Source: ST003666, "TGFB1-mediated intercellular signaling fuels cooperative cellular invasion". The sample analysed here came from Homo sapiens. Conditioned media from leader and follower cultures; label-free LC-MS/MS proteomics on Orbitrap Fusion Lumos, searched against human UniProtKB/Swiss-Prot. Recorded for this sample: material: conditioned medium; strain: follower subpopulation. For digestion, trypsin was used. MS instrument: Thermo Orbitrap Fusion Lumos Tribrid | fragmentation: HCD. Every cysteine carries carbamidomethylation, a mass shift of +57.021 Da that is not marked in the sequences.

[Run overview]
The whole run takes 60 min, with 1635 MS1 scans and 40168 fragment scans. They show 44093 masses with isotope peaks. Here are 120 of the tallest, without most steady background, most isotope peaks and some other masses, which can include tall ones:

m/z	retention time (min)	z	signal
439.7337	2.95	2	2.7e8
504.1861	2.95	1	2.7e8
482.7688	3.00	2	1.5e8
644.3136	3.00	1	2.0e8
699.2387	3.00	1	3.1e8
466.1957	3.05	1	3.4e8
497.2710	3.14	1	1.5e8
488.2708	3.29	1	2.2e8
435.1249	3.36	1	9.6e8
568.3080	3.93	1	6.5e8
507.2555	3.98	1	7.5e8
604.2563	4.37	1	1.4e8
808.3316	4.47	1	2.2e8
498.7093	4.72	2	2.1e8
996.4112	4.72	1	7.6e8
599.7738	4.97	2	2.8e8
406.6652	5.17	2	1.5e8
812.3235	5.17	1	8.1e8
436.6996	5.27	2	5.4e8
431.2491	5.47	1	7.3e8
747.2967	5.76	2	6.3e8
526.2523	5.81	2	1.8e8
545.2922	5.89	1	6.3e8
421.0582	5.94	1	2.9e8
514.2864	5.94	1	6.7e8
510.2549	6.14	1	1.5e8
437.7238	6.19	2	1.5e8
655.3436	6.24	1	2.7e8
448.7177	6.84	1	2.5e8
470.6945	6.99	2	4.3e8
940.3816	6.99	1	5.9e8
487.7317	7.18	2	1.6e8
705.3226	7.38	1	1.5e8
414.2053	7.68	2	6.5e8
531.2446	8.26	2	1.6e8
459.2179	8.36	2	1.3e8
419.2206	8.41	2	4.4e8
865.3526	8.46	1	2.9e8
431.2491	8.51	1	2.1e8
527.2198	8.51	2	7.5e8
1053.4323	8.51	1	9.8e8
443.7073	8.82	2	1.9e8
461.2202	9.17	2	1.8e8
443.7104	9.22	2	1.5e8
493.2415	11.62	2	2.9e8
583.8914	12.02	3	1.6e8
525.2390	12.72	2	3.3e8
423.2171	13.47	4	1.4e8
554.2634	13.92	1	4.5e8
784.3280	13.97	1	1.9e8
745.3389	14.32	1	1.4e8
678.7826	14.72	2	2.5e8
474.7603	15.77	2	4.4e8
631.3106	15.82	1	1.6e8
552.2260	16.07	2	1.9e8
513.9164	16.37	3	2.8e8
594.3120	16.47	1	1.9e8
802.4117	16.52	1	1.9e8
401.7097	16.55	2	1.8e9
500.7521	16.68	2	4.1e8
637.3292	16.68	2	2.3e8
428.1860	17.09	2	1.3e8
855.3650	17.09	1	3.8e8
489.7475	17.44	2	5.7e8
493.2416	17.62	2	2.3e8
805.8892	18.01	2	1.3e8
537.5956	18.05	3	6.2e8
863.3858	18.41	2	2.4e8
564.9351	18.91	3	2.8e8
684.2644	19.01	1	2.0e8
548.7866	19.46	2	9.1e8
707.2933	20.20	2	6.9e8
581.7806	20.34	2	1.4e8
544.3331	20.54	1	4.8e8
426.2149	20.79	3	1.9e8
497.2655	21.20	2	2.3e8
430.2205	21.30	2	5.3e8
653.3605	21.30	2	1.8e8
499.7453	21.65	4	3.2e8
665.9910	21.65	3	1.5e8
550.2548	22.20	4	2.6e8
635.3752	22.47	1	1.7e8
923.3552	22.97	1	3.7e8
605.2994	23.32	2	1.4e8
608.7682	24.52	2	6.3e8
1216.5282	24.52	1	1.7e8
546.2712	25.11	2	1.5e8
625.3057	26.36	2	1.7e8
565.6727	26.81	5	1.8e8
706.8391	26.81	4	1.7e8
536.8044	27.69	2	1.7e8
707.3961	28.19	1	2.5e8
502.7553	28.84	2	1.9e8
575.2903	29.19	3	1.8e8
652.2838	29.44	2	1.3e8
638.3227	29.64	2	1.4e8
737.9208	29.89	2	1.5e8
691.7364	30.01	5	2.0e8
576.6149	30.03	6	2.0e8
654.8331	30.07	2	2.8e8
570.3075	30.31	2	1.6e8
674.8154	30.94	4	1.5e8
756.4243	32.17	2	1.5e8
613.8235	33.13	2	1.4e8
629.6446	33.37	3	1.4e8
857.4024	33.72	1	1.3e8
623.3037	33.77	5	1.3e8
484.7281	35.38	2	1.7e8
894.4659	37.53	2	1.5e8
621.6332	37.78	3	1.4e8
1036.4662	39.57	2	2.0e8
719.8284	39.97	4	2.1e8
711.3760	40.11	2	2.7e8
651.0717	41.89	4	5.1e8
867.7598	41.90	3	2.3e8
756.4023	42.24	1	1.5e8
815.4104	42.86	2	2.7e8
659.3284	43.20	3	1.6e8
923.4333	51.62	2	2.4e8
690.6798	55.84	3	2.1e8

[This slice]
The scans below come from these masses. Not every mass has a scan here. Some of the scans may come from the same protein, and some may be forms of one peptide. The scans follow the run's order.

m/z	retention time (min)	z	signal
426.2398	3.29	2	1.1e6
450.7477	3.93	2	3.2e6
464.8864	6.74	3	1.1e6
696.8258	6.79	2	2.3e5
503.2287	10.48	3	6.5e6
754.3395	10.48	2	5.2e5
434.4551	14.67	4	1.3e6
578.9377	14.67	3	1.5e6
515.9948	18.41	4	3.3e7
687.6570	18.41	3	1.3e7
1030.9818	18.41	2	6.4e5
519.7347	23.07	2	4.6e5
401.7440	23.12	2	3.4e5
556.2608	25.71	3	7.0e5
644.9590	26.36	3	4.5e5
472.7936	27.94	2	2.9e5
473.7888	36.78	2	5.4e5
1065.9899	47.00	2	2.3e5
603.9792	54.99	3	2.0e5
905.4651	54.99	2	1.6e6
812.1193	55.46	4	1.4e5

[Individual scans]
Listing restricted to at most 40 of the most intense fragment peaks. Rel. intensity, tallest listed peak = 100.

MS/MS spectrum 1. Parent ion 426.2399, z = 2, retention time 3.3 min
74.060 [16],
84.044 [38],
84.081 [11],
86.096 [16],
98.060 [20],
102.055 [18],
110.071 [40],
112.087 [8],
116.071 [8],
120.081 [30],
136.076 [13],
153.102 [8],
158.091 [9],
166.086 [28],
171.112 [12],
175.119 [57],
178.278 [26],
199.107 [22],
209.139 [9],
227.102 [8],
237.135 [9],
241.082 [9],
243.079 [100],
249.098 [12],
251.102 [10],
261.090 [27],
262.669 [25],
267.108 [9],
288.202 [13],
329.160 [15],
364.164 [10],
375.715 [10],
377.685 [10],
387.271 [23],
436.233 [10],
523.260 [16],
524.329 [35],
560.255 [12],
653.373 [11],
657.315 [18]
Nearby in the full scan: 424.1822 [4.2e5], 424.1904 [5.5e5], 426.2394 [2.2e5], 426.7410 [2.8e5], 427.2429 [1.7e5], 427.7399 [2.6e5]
Match: TPEHVLR, confident
Peak annotations:
- a1, 74.06
- E-H2O immonium, 84.04
- L/I immonium, 86.10
- E immonium, 102.06
- H immonium, 110.07
- R-NH3 immonium, 112.09
- y1-NH3, 158.09
- a2, 171.11
- y1, 175.12
- b2, 199.11
- y4++, 262.67
- y2, 288.20
- internal PEH, 364.16
- y6++, 375.72
- y3, 387.27
- y4, 524.33
- y5, 653.37

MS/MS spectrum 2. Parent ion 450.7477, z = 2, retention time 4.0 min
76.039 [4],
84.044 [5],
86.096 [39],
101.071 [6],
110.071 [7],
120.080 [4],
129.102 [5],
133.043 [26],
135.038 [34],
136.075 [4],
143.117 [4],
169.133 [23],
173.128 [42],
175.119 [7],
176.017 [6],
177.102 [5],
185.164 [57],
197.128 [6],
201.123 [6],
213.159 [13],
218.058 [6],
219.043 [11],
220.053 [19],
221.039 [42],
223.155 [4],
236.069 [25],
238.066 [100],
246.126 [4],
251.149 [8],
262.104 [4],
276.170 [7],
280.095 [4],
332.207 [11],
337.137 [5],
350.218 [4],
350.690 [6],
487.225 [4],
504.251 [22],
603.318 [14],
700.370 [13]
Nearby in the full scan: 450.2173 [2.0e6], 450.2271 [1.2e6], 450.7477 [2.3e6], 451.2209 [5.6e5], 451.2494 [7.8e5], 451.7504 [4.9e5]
Match: TVPVNTNR, likely
Peak annotations:
- a2, 173.13
- y1, 175.12
- b2, 201.12
- y6++, 350.69
- y4-NH3, 487.23
- y4, 504.25
- y5, 603.32
- y6, 700.37

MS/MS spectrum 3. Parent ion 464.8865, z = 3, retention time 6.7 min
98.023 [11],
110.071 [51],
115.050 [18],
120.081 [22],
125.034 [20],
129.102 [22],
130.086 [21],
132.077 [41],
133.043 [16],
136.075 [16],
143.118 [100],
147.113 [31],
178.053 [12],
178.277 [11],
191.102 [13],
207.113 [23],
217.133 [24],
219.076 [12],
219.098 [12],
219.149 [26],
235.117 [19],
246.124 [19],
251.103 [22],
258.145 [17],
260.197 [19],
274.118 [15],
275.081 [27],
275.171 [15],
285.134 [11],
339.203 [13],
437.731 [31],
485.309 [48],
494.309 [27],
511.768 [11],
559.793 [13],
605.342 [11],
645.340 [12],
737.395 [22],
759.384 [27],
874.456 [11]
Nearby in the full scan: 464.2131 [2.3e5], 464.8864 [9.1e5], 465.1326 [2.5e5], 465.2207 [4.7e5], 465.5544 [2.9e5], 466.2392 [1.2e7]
Match: NCPFHDQPHLK, confident
Peak annotations:
- H immonium, 110.07
- F immonium, 120.08
- y1-H2O, 129.10
- y1-NH3, 130.09
- C(cam) immonium, 133.04
- y1, 147.11
- y2, 260.20
- b2, 275.08
- y7++, 437.73
- y4, 494.31
- y9++, 559.79
- y5-NH3, 605.34
- y6, 737.40
- y7, 874.46

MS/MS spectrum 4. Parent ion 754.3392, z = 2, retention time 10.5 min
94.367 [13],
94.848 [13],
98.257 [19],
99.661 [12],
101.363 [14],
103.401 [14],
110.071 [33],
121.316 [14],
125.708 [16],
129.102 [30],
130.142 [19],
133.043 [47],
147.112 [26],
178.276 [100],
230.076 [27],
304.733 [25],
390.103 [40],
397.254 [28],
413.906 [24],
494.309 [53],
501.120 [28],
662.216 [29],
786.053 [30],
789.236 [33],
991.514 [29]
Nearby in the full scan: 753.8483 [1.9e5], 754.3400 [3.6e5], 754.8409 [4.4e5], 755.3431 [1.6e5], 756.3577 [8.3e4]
Relative to scan 3, this peptide measures about 115.03 Da heavier. The peaks in common include that scan's y1 and y4. Moved by the same mass: that scan's b2 to 390.10 (b3 here).
Match: DNCPFHDQPHLK, probable
Peak annotations:
- H immonium, 110.07
- y1-H2O, 129.10
- C(cam) immonium, 133.04
- y1, 147.11
- b2, 230.08
- b3, 390.10
- y3, 397.25
- y4, 494.31

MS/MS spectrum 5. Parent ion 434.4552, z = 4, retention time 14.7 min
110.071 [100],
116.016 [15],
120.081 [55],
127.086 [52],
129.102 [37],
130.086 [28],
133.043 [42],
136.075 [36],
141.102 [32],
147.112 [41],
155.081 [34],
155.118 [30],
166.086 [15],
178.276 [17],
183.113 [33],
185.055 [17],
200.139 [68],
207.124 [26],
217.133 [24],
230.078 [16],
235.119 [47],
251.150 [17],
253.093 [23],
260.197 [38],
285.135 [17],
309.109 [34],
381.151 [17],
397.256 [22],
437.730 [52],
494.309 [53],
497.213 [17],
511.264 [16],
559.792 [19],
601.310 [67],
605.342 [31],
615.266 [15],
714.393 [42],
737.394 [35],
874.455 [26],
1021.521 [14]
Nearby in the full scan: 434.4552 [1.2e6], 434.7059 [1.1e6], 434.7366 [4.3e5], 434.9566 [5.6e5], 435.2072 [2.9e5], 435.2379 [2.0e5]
Against scan 4, the neutral mass is about 227.13 Da heavier. Recurring here: that scan's y1, y3 and y4.
Match: NLDNCPFHDQPHLK, confident
Peak annotations:
- H immonium, 110.07
- F immonium, 120.08
- y1-H2O, 129.10
- y1-NH3, 130.09
- C(cam) immonium, 133.04
- y1, 147.11
- a2, 200.14
- internal PH-CO, 207.12
- internal DN, 230.08
- internal PH, 235.12
- internal HL, 251.15
- internal HD, 253.09
- y2, 260.20
- internal FH, 285.14
- internal HDQ, 381.15
- y3, 397.26
- y7++, 437.73
- y4, 494.31
- internal PFHD, 497.21
- y8++, 511.26
- y9++, 559.79
- y5-NH3, 605.34
- y6, 737.39
- y7, 874.46
- y8, 1021.52

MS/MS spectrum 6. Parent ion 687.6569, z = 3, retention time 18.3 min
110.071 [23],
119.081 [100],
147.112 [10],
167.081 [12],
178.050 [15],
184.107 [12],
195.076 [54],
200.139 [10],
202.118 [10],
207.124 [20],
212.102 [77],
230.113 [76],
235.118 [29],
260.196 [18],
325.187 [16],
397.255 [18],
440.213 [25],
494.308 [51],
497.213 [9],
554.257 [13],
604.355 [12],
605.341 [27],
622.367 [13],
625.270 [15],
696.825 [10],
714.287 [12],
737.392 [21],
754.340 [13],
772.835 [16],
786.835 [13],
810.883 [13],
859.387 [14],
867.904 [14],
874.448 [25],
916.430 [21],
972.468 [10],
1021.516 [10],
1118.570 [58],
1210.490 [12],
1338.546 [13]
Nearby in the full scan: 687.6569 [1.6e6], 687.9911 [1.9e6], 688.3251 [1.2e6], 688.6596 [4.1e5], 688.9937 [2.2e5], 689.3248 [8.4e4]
Compared with scan 5, this peptide measures about 326.16 Da heavier. Shared peaks include scan 5's y1, y2, y3, y4, y6, y7 and y8.
Match: TQPNLDNCPFHDQPHLK, confident
Peak annotations:
- H immonium, 110.07
- y1, 147.11
- a2, 202.12
- internal PH-CO, 207.12
- b2-H2O, 212.10
- b2, 230.11
- internal PH, 235.12
- y2, 260.20
- internal PNL, 325.19
- y3, 397.26
- internal PNLD, 440.21
- y4, 494.31
- internal PFHD, 497.21
- internal PNLDN, 554.26
- y5-NH3, 605.34
- y5, 622.37
- internal PFHDQ, 625.27
- y11++, 696.83
- internal PNLDNC, 714.29
- y6, 737.39
- y12++, 754.34
- y13++, 810.88
- y14-NH3++, 859.39
- y14++, 867.90
- y7, 874.45
- y15++, 916.43
- y8, 1021.52
- y9, 1118.57

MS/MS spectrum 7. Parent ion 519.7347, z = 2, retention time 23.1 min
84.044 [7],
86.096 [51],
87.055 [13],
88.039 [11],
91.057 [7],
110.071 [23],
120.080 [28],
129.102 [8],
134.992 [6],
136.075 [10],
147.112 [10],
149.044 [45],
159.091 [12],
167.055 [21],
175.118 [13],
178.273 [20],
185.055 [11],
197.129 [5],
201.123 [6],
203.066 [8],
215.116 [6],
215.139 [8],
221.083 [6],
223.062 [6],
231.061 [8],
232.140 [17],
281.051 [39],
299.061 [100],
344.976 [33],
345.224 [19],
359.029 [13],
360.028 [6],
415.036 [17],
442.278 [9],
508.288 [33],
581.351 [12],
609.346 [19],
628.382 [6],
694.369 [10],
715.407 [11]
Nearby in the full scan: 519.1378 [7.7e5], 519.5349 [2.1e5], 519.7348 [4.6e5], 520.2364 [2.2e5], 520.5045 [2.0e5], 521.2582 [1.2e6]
Match: DDNWYLGR, confident
Peak annotations:
- L/I immonium, 86.10
- N immonium, 87.06
- a1, 88.04
- Y immonium, 136.08
- W immonium, 159.09
- y1, 175.12
- a2, 203.07
- y2-NH3, 215.12
- b2, 231.06
- y2, 232.14
- y3, 345.22
- y4, 508.29
- y5, 694.37

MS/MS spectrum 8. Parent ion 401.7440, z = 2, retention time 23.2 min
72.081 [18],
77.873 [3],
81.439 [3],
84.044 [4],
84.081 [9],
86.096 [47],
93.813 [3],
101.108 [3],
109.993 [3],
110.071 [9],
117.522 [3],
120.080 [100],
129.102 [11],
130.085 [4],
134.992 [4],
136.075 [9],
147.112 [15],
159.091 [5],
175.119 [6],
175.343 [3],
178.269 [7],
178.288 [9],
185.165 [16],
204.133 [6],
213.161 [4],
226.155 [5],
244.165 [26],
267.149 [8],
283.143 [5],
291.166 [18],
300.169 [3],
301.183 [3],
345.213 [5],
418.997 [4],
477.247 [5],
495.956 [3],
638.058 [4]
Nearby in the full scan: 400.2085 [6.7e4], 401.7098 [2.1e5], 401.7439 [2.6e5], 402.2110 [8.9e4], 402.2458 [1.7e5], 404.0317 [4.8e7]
Match: LVLWSGK, confident
Peak annotations:
- V immonium, 72.08
- K-NH3 immonium, 84.08
- L/I immonium, 86.10
- K immonium, 101.11
- y1-H2O, 129.10
- y1-NH3, 130.09
- y1, 147.11
- W immonium, 159.09
- a2, 185.17
- y2, 204.13
- b2, 213.16
- y3, 291.17
- y4, 477.25

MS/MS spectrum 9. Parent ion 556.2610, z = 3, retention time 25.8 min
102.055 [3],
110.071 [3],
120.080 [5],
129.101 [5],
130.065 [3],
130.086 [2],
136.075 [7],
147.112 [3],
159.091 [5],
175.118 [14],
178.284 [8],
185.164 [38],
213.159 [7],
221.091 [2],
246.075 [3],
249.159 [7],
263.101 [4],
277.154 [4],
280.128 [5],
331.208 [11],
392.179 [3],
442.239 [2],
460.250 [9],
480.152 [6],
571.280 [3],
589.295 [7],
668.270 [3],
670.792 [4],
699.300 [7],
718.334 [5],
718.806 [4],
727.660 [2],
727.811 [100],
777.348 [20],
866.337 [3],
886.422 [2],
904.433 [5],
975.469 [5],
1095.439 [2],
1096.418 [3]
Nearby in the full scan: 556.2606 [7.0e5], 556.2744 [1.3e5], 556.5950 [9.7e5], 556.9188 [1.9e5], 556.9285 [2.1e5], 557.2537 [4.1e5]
Match: LVGGPMDASVEEEGVR with a sodium ion in place of a proton (+21.982 Da) (unlocalised), probable
Peak annotations:
- E immonium, 102.06
- y1, 175.12
- a2, 185.16
- b2, 213.16
- y3, 331.21
- y4-H2O, 442.24
- y4, 460.25
- y5-H2O, 571.28
- y5, 589.30
- y12++, 670.79
- y13++, 699.30
- y6, 718.33
- y14-H2O++, 718.81
- y14++, 727.81
- y15++, 777.35
- y8-H2O, 886.42
- y8, 904.43
- y9, 975.47

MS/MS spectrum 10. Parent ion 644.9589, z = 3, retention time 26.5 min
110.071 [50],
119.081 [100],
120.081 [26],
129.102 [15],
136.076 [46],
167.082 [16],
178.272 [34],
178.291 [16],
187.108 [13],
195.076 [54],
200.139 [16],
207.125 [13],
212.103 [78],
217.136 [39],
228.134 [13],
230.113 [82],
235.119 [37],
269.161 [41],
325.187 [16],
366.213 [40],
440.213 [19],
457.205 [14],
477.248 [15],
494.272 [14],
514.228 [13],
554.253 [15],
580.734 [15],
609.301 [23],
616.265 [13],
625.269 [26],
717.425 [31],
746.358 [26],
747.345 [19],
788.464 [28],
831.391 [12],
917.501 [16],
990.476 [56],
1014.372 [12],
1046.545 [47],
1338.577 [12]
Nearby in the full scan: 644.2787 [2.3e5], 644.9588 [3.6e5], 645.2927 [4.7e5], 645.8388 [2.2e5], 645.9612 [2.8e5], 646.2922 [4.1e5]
Compared with scan 6, the neutral mass is about 128.09 Da lighter. Shared peaks include that scan's b2. Moved by the same mass: that scan's y3 to 269.16 (y2 here), y4 to 366.21 (y3 here), y5 to 494.27 (y4 here), y6 to 609.30 (y5 here), y7 to 746.36 (y6 here).
Match: TQPNLDNCPFHDQPHL, probable
Peak annotations:
- H immonium, 110.07
- F immonium, 120.08
- b2-H2O, 212.10
- b2, 230.11
- y2, 269.16
- internal PNL, 325.19
- y3, 366.21
- internal PNLD, 440.21
- internal NLDN, 457.21
- y4-NH3, 477.25
- y4, 494.27
- internal PNLDN, 554.25
- y5, 609.30
- internal PFHDQ, 625.27
- y6, 746.36
- y8, 990.48

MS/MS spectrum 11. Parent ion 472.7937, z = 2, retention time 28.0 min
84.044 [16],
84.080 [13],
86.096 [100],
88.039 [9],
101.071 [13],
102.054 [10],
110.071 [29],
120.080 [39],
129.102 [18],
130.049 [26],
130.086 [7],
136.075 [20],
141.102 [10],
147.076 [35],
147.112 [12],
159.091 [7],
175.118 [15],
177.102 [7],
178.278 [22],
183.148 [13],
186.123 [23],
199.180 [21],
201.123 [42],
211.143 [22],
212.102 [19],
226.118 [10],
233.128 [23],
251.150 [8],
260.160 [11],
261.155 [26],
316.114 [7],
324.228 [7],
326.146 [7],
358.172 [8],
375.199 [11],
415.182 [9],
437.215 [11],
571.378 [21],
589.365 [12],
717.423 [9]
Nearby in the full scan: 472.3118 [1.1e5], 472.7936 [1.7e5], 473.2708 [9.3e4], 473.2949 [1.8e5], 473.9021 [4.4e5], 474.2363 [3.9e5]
Match: IPYPLITK, possible
Peak annotations:
- K-NH3 immonium, 84.08
- L/I immonium, 86.10
- y1-H2O, 129.10
- y1-NH3, 130.09
- Y immonium, 136.08
- y1, 147.11
- a2, 183.15
- b2, 211.14
- internal PLI, 324.23
- y5, 571.38
- y6-NH3, 717.42

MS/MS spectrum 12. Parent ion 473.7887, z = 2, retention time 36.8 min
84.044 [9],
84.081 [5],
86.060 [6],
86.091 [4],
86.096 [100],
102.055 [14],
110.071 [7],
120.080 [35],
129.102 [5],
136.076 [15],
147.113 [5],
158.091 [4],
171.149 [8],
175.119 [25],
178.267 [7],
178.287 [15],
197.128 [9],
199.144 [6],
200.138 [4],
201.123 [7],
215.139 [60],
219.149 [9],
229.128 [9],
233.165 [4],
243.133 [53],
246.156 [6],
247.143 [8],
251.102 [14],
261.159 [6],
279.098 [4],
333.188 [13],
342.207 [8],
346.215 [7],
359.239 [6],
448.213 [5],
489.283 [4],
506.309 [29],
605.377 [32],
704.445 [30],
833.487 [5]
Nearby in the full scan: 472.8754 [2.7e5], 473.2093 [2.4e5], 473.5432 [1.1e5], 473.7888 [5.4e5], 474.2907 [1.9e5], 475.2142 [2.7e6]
Match: LEVVFLAR, confident
Peak annotations:
- E-H2O immonium, 84.04
- L/I immonium, 86.10
- E immonium, 102.06
- F immonium, 120.08
- y1-NH3, 158.09
- internal VV-CO, 171.15
- y1, 175.12
- internal VV, 199.14
- a2, 215.14
- internal VF-CO, 219.15
- y2-NH3, 229.13
- internal FL-CO, 233.17
- b2, 243.13
- y2, 246.16
- internal VF, 247.14
- internal FL, 261.16
- b3, 342.21
- internal VVF, 346.22
- y3, 359.24
- y4-NH3, 489.28
- y4, 506.31
- y5, 605.38
- y6, 704.45
- y7, 833.49

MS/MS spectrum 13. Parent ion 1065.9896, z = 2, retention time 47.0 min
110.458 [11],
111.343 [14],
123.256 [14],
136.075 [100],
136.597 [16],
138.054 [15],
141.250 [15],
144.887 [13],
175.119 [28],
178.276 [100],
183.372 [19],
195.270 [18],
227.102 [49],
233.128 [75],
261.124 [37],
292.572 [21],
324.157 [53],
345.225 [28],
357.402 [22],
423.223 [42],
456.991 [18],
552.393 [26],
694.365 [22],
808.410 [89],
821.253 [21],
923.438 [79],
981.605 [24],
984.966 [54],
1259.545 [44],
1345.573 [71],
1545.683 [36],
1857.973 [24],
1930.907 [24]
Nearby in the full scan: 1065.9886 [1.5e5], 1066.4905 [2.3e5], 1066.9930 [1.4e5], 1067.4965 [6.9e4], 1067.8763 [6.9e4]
Relative to scan 7, this peptide measures about 1092.51 Da heavier. Shared peaks include scan 7's y1, y3 and y5.
Match: YPPEVSISGYDDNWYLGR, probable
Peak annotations:
- Y immonium, 136.08
- y1, 175.12
- internal PE, 227.10
- a2, 233.13
- b2, 261.12
- internal PPE, 324.16
- y3, 345.23
- internal PPEV, 423.22
- y5, 694.37
- y6, 808.41
- y7, 923.44
- y11, 1345.57
- y13, 1545.68

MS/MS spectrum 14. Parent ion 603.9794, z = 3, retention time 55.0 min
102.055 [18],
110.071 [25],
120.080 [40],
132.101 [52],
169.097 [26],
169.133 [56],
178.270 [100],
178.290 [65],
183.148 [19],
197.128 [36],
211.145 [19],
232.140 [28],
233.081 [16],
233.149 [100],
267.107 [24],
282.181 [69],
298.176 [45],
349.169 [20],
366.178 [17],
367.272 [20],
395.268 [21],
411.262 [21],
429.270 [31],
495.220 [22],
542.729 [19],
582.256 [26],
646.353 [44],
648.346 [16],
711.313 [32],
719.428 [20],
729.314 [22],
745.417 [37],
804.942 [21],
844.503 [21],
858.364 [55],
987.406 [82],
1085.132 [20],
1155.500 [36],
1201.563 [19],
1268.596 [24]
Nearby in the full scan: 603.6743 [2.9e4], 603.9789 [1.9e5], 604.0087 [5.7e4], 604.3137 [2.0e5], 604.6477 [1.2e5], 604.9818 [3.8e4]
Match: VEHESFEEPALIPVTL, confident
Peak annotations:
- E immonium, 102.06
- H immonium, 110.07
- F immonium, 120.08
- y1, 132.10
- internal PA, 169.10
- internal PV-CO, 169.13
- internal IP-CO, 183.15
- internal PV, 197.13
- internal IP, 211.15
- y2, 233.15
- internal EH, 267.11
- internal PAL, 282.18
- internal PVT, 298.18
- b3, 366.18
- internal PALI, 395.27
- y4-H2O, 411.26
- y4, 429.27
- b4, 495.22
- b9++, 542.73
- b5, 582.26
- b6-H2O, 711.31
- b6, 729.31
- b7, 858.36
- b8, 987.41
- b10, 1155.50
- b11, 1268.60

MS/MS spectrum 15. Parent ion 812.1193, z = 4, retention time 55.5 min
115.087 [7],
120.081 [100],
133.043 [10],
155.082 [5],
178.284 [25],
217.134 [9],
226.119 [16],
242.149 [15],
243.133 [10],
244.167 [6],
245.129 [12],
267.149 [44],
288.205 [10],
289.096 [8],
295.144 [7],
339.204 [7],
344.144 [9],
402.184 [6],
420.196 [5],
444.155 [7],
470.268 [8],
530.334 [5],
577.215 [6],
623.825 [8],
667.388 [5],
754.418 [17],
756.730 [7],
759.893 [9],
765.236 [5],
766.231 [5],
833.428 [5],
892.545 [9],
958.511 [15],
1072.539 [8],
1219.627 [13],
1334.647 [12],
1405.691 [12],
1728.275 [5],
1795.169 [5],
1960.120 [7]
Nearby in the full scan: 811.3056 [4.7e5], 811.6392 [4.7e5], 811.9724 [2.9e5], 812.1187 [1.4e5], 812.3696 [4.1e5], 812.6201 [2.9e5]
Match: EGTFCQTASGQDGSGPFLADFNGFSHLELR, probable
Peak annotations:
- F immonium, 120.08
- C(cam) immonium, 133.04
- internal GP, 155.08
- internal PF-CO, 217.13
- internal LE, 243.13
- internal PF, 245.13
- y2, 288.21
- internal CQ, 289.10
- y4, 530.33
- b5-H2O, 577.22
- y5, 667.39
- y6, 754.42
- y13++, 759.89
- y14++, 833.43
- y8, 958.51
- y9, 1072.54
- y10, 1219.63
- y11, 1334.65
- y12, 1405.69

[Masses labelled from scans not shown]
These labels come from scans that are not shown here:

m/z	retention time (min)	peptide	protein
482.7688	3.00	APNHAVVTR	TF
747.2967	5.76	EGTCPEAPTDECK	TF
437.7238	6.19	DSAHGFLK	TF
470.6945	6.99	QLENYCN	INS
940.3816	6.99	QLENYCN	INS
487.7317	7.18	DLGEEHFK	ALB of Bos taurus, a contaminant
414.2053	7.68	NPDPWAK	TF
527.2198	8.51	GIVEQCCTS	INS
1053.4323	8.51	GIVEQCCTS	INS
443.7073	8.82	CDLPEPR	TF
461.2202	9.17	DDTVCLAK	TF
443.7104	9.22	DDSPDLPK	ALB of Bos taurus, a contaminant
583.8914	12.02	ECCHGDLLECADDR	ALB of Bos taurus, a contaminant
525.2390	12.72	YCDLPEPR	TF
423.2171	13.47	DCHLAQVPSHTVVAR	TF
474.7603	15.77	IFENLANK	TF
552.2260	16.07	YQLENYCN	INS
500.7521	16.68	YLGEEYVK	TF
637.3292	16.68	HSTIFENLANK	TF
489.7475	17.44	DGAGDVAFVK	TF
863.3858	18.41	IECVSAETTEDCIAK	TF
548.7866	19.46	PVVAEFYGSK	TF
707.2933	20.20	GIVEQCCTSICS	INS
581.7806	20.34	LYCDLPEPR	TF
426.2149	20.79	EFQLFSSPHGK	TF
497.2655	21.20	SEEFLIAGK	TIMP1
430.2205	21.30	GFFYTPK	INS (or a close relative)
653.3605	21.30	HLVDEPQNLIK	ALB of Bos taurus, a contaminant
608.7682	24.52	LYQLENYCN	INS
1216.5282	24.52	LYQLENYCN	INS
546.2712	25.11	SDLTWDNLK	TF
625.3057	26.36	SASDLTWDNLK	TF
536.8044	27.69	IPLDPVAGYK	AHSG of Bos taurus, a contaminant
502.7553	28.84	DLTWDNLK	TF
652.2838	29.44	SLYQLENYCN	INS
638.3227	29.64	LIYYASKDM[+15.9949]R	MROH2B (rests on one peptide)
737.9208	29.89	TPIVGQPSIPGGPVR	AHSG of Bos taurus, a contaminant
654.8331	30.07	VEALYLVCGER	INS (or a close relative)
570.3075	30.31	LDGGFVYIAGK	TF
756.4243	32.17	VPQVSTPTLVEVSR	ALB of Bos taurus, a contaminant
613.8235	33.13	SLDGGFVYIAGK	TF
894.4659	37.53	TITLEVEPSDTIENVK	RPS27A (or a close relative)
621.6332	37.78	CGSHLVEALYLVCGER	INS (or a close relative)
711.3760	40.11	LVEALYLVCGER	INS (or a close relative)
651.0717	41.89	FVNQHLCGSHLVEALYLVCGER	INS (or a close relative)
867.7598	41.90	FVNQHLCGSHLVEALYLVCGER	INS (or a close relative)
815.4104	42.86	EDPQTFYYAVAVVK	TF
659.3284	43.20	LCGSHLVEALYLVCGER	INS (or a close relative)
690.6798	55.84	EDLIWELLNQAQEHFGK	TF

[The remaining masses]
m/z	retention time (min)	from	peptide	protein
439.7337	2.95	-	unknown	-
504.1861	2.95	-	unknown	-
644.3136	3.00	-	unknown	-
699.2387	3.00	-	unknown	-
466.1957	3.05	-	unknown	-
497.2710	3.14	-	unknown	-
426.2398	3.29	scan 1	TPEHVLR	AGRN
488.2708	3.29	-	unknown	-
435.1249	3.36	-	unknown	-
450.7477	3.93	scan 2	TVPVNTNR (uncertain)	AGRN, if the peptide is right
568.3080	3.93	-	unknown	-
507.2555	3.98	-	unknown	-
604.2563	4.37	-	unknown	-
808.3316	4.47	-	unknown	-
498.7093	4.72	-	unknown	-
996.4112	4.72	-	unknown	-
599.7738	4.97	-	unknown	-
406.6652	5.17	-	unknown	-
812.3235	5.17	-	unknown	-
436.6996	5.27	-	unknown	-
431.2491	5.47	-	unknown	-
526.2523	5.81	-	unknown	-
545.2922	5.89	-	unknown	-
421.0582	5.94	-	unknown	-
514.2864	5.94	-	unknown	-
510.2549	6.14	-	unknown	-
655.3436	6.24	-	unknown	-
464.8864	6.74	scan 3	NCPFHDQPHLK	CST3
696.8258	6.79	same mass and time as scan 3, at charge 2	NCPFHDQPHLK	CST3
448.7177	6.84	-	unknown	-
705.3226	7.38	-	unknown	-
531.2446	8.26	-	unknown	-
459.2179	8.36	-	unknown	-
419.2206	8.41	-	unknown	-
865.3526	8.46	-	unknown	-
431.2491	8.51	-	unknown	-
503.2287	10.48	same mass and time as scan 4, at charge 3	DNCPFHDQPHLK	CST3
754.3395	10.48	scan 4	DNCPFHDQPHLK	CST3
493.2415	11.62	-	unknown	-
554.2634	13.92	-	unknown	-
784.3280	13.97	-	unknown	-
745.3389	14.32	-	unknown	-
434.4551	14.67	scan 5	NLDNCPFHDQPHLK	CST3
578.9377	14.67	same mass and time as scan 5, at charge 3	NLDNCPFHDQPHLK	CST3
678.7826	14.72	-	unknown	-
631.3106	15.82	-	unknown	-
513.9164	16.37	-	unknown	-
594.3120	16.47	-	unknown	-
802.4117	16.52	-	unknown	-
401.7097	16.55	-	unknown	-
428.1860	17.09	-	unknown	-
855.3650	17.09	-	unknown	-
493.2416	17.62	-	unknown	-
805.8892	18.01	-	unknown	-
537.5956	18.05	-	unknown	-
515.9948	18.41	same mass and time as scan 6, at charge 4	TQPNLDNCPFHDQPHLK	CST3
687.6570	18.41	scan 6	TQPNLDNCPFHDQPHLK	CST3
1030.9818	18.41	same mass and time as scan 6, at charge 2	TQPNLDNCPFHDQPHLK	CST3
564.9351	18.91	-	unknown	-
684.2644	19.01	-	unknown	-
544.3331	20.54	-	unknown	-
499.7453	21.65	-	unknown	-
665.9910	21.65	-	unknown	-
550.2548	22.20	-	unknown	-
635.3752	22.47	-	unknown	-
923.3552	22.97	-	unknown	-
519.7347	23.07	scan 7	DDNWYLGR	NECTIN2
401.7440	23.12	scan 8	LVLWSGK	AGRN
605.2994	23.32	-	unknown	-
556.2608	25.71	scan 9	LVGGPMDASVEEEGVR with a sodium ion in place of a proton (+21.982 Da); the site is not settled	CST3
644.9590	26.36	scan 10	TQPNLDNCPFHDQPHL	CST3
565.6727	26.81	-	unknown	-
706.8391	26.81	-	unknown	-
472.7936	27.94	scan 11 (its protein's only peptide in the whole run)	IPYPLITK (only a guess)	RBM25, if the peptide is right (rests on one peptide)
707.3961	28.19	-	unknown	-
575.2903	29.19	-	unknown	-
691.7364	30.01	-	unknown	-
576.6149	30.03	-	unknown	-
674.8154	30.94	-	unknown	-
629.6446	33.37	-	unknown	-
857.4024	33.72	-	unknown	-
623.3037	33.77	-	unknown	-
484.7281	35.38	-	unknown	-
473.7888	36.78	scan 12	LEVVFLAR	AGRN
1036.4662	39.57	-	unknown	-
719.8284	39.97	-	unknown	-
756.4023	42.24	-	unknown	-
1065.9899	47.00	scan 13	YPPEVSISGYDDNWYLGR	NECTIN2
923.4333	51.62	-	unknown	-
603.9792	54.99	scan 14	VEHESFEEPALIPVTL	NECTIN2
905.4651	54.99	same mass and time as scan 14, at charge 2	VEHESFEEPALIPVTL	NECTIN2
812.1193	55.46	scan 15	EGTFCQTASGQDGSGPFLADFNGFSHLELR	AGRN

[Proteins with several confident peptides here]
- Scans 1, 8, 12 and 15: 4 peptides of Agrin (AGRN, O00468). These scans cover residues 1620-1649, 1664-1671, 1804-1810 and 1928-1934 of its 2068 residues. Scan 2 may belong here too.
- Scans 3, 4, 5, 6, 9 and 10: 6 peptides of Cystatin-C (CST3, P01034). These scans cover residues 35-50 and 102-118 of its 146 residues.
- Scans 7, 13 and 14: 3 peptides of Nectin-2 (NECTIN2, Q92692). These scans cover residues 240-255 and 259-276 of its 538 residues.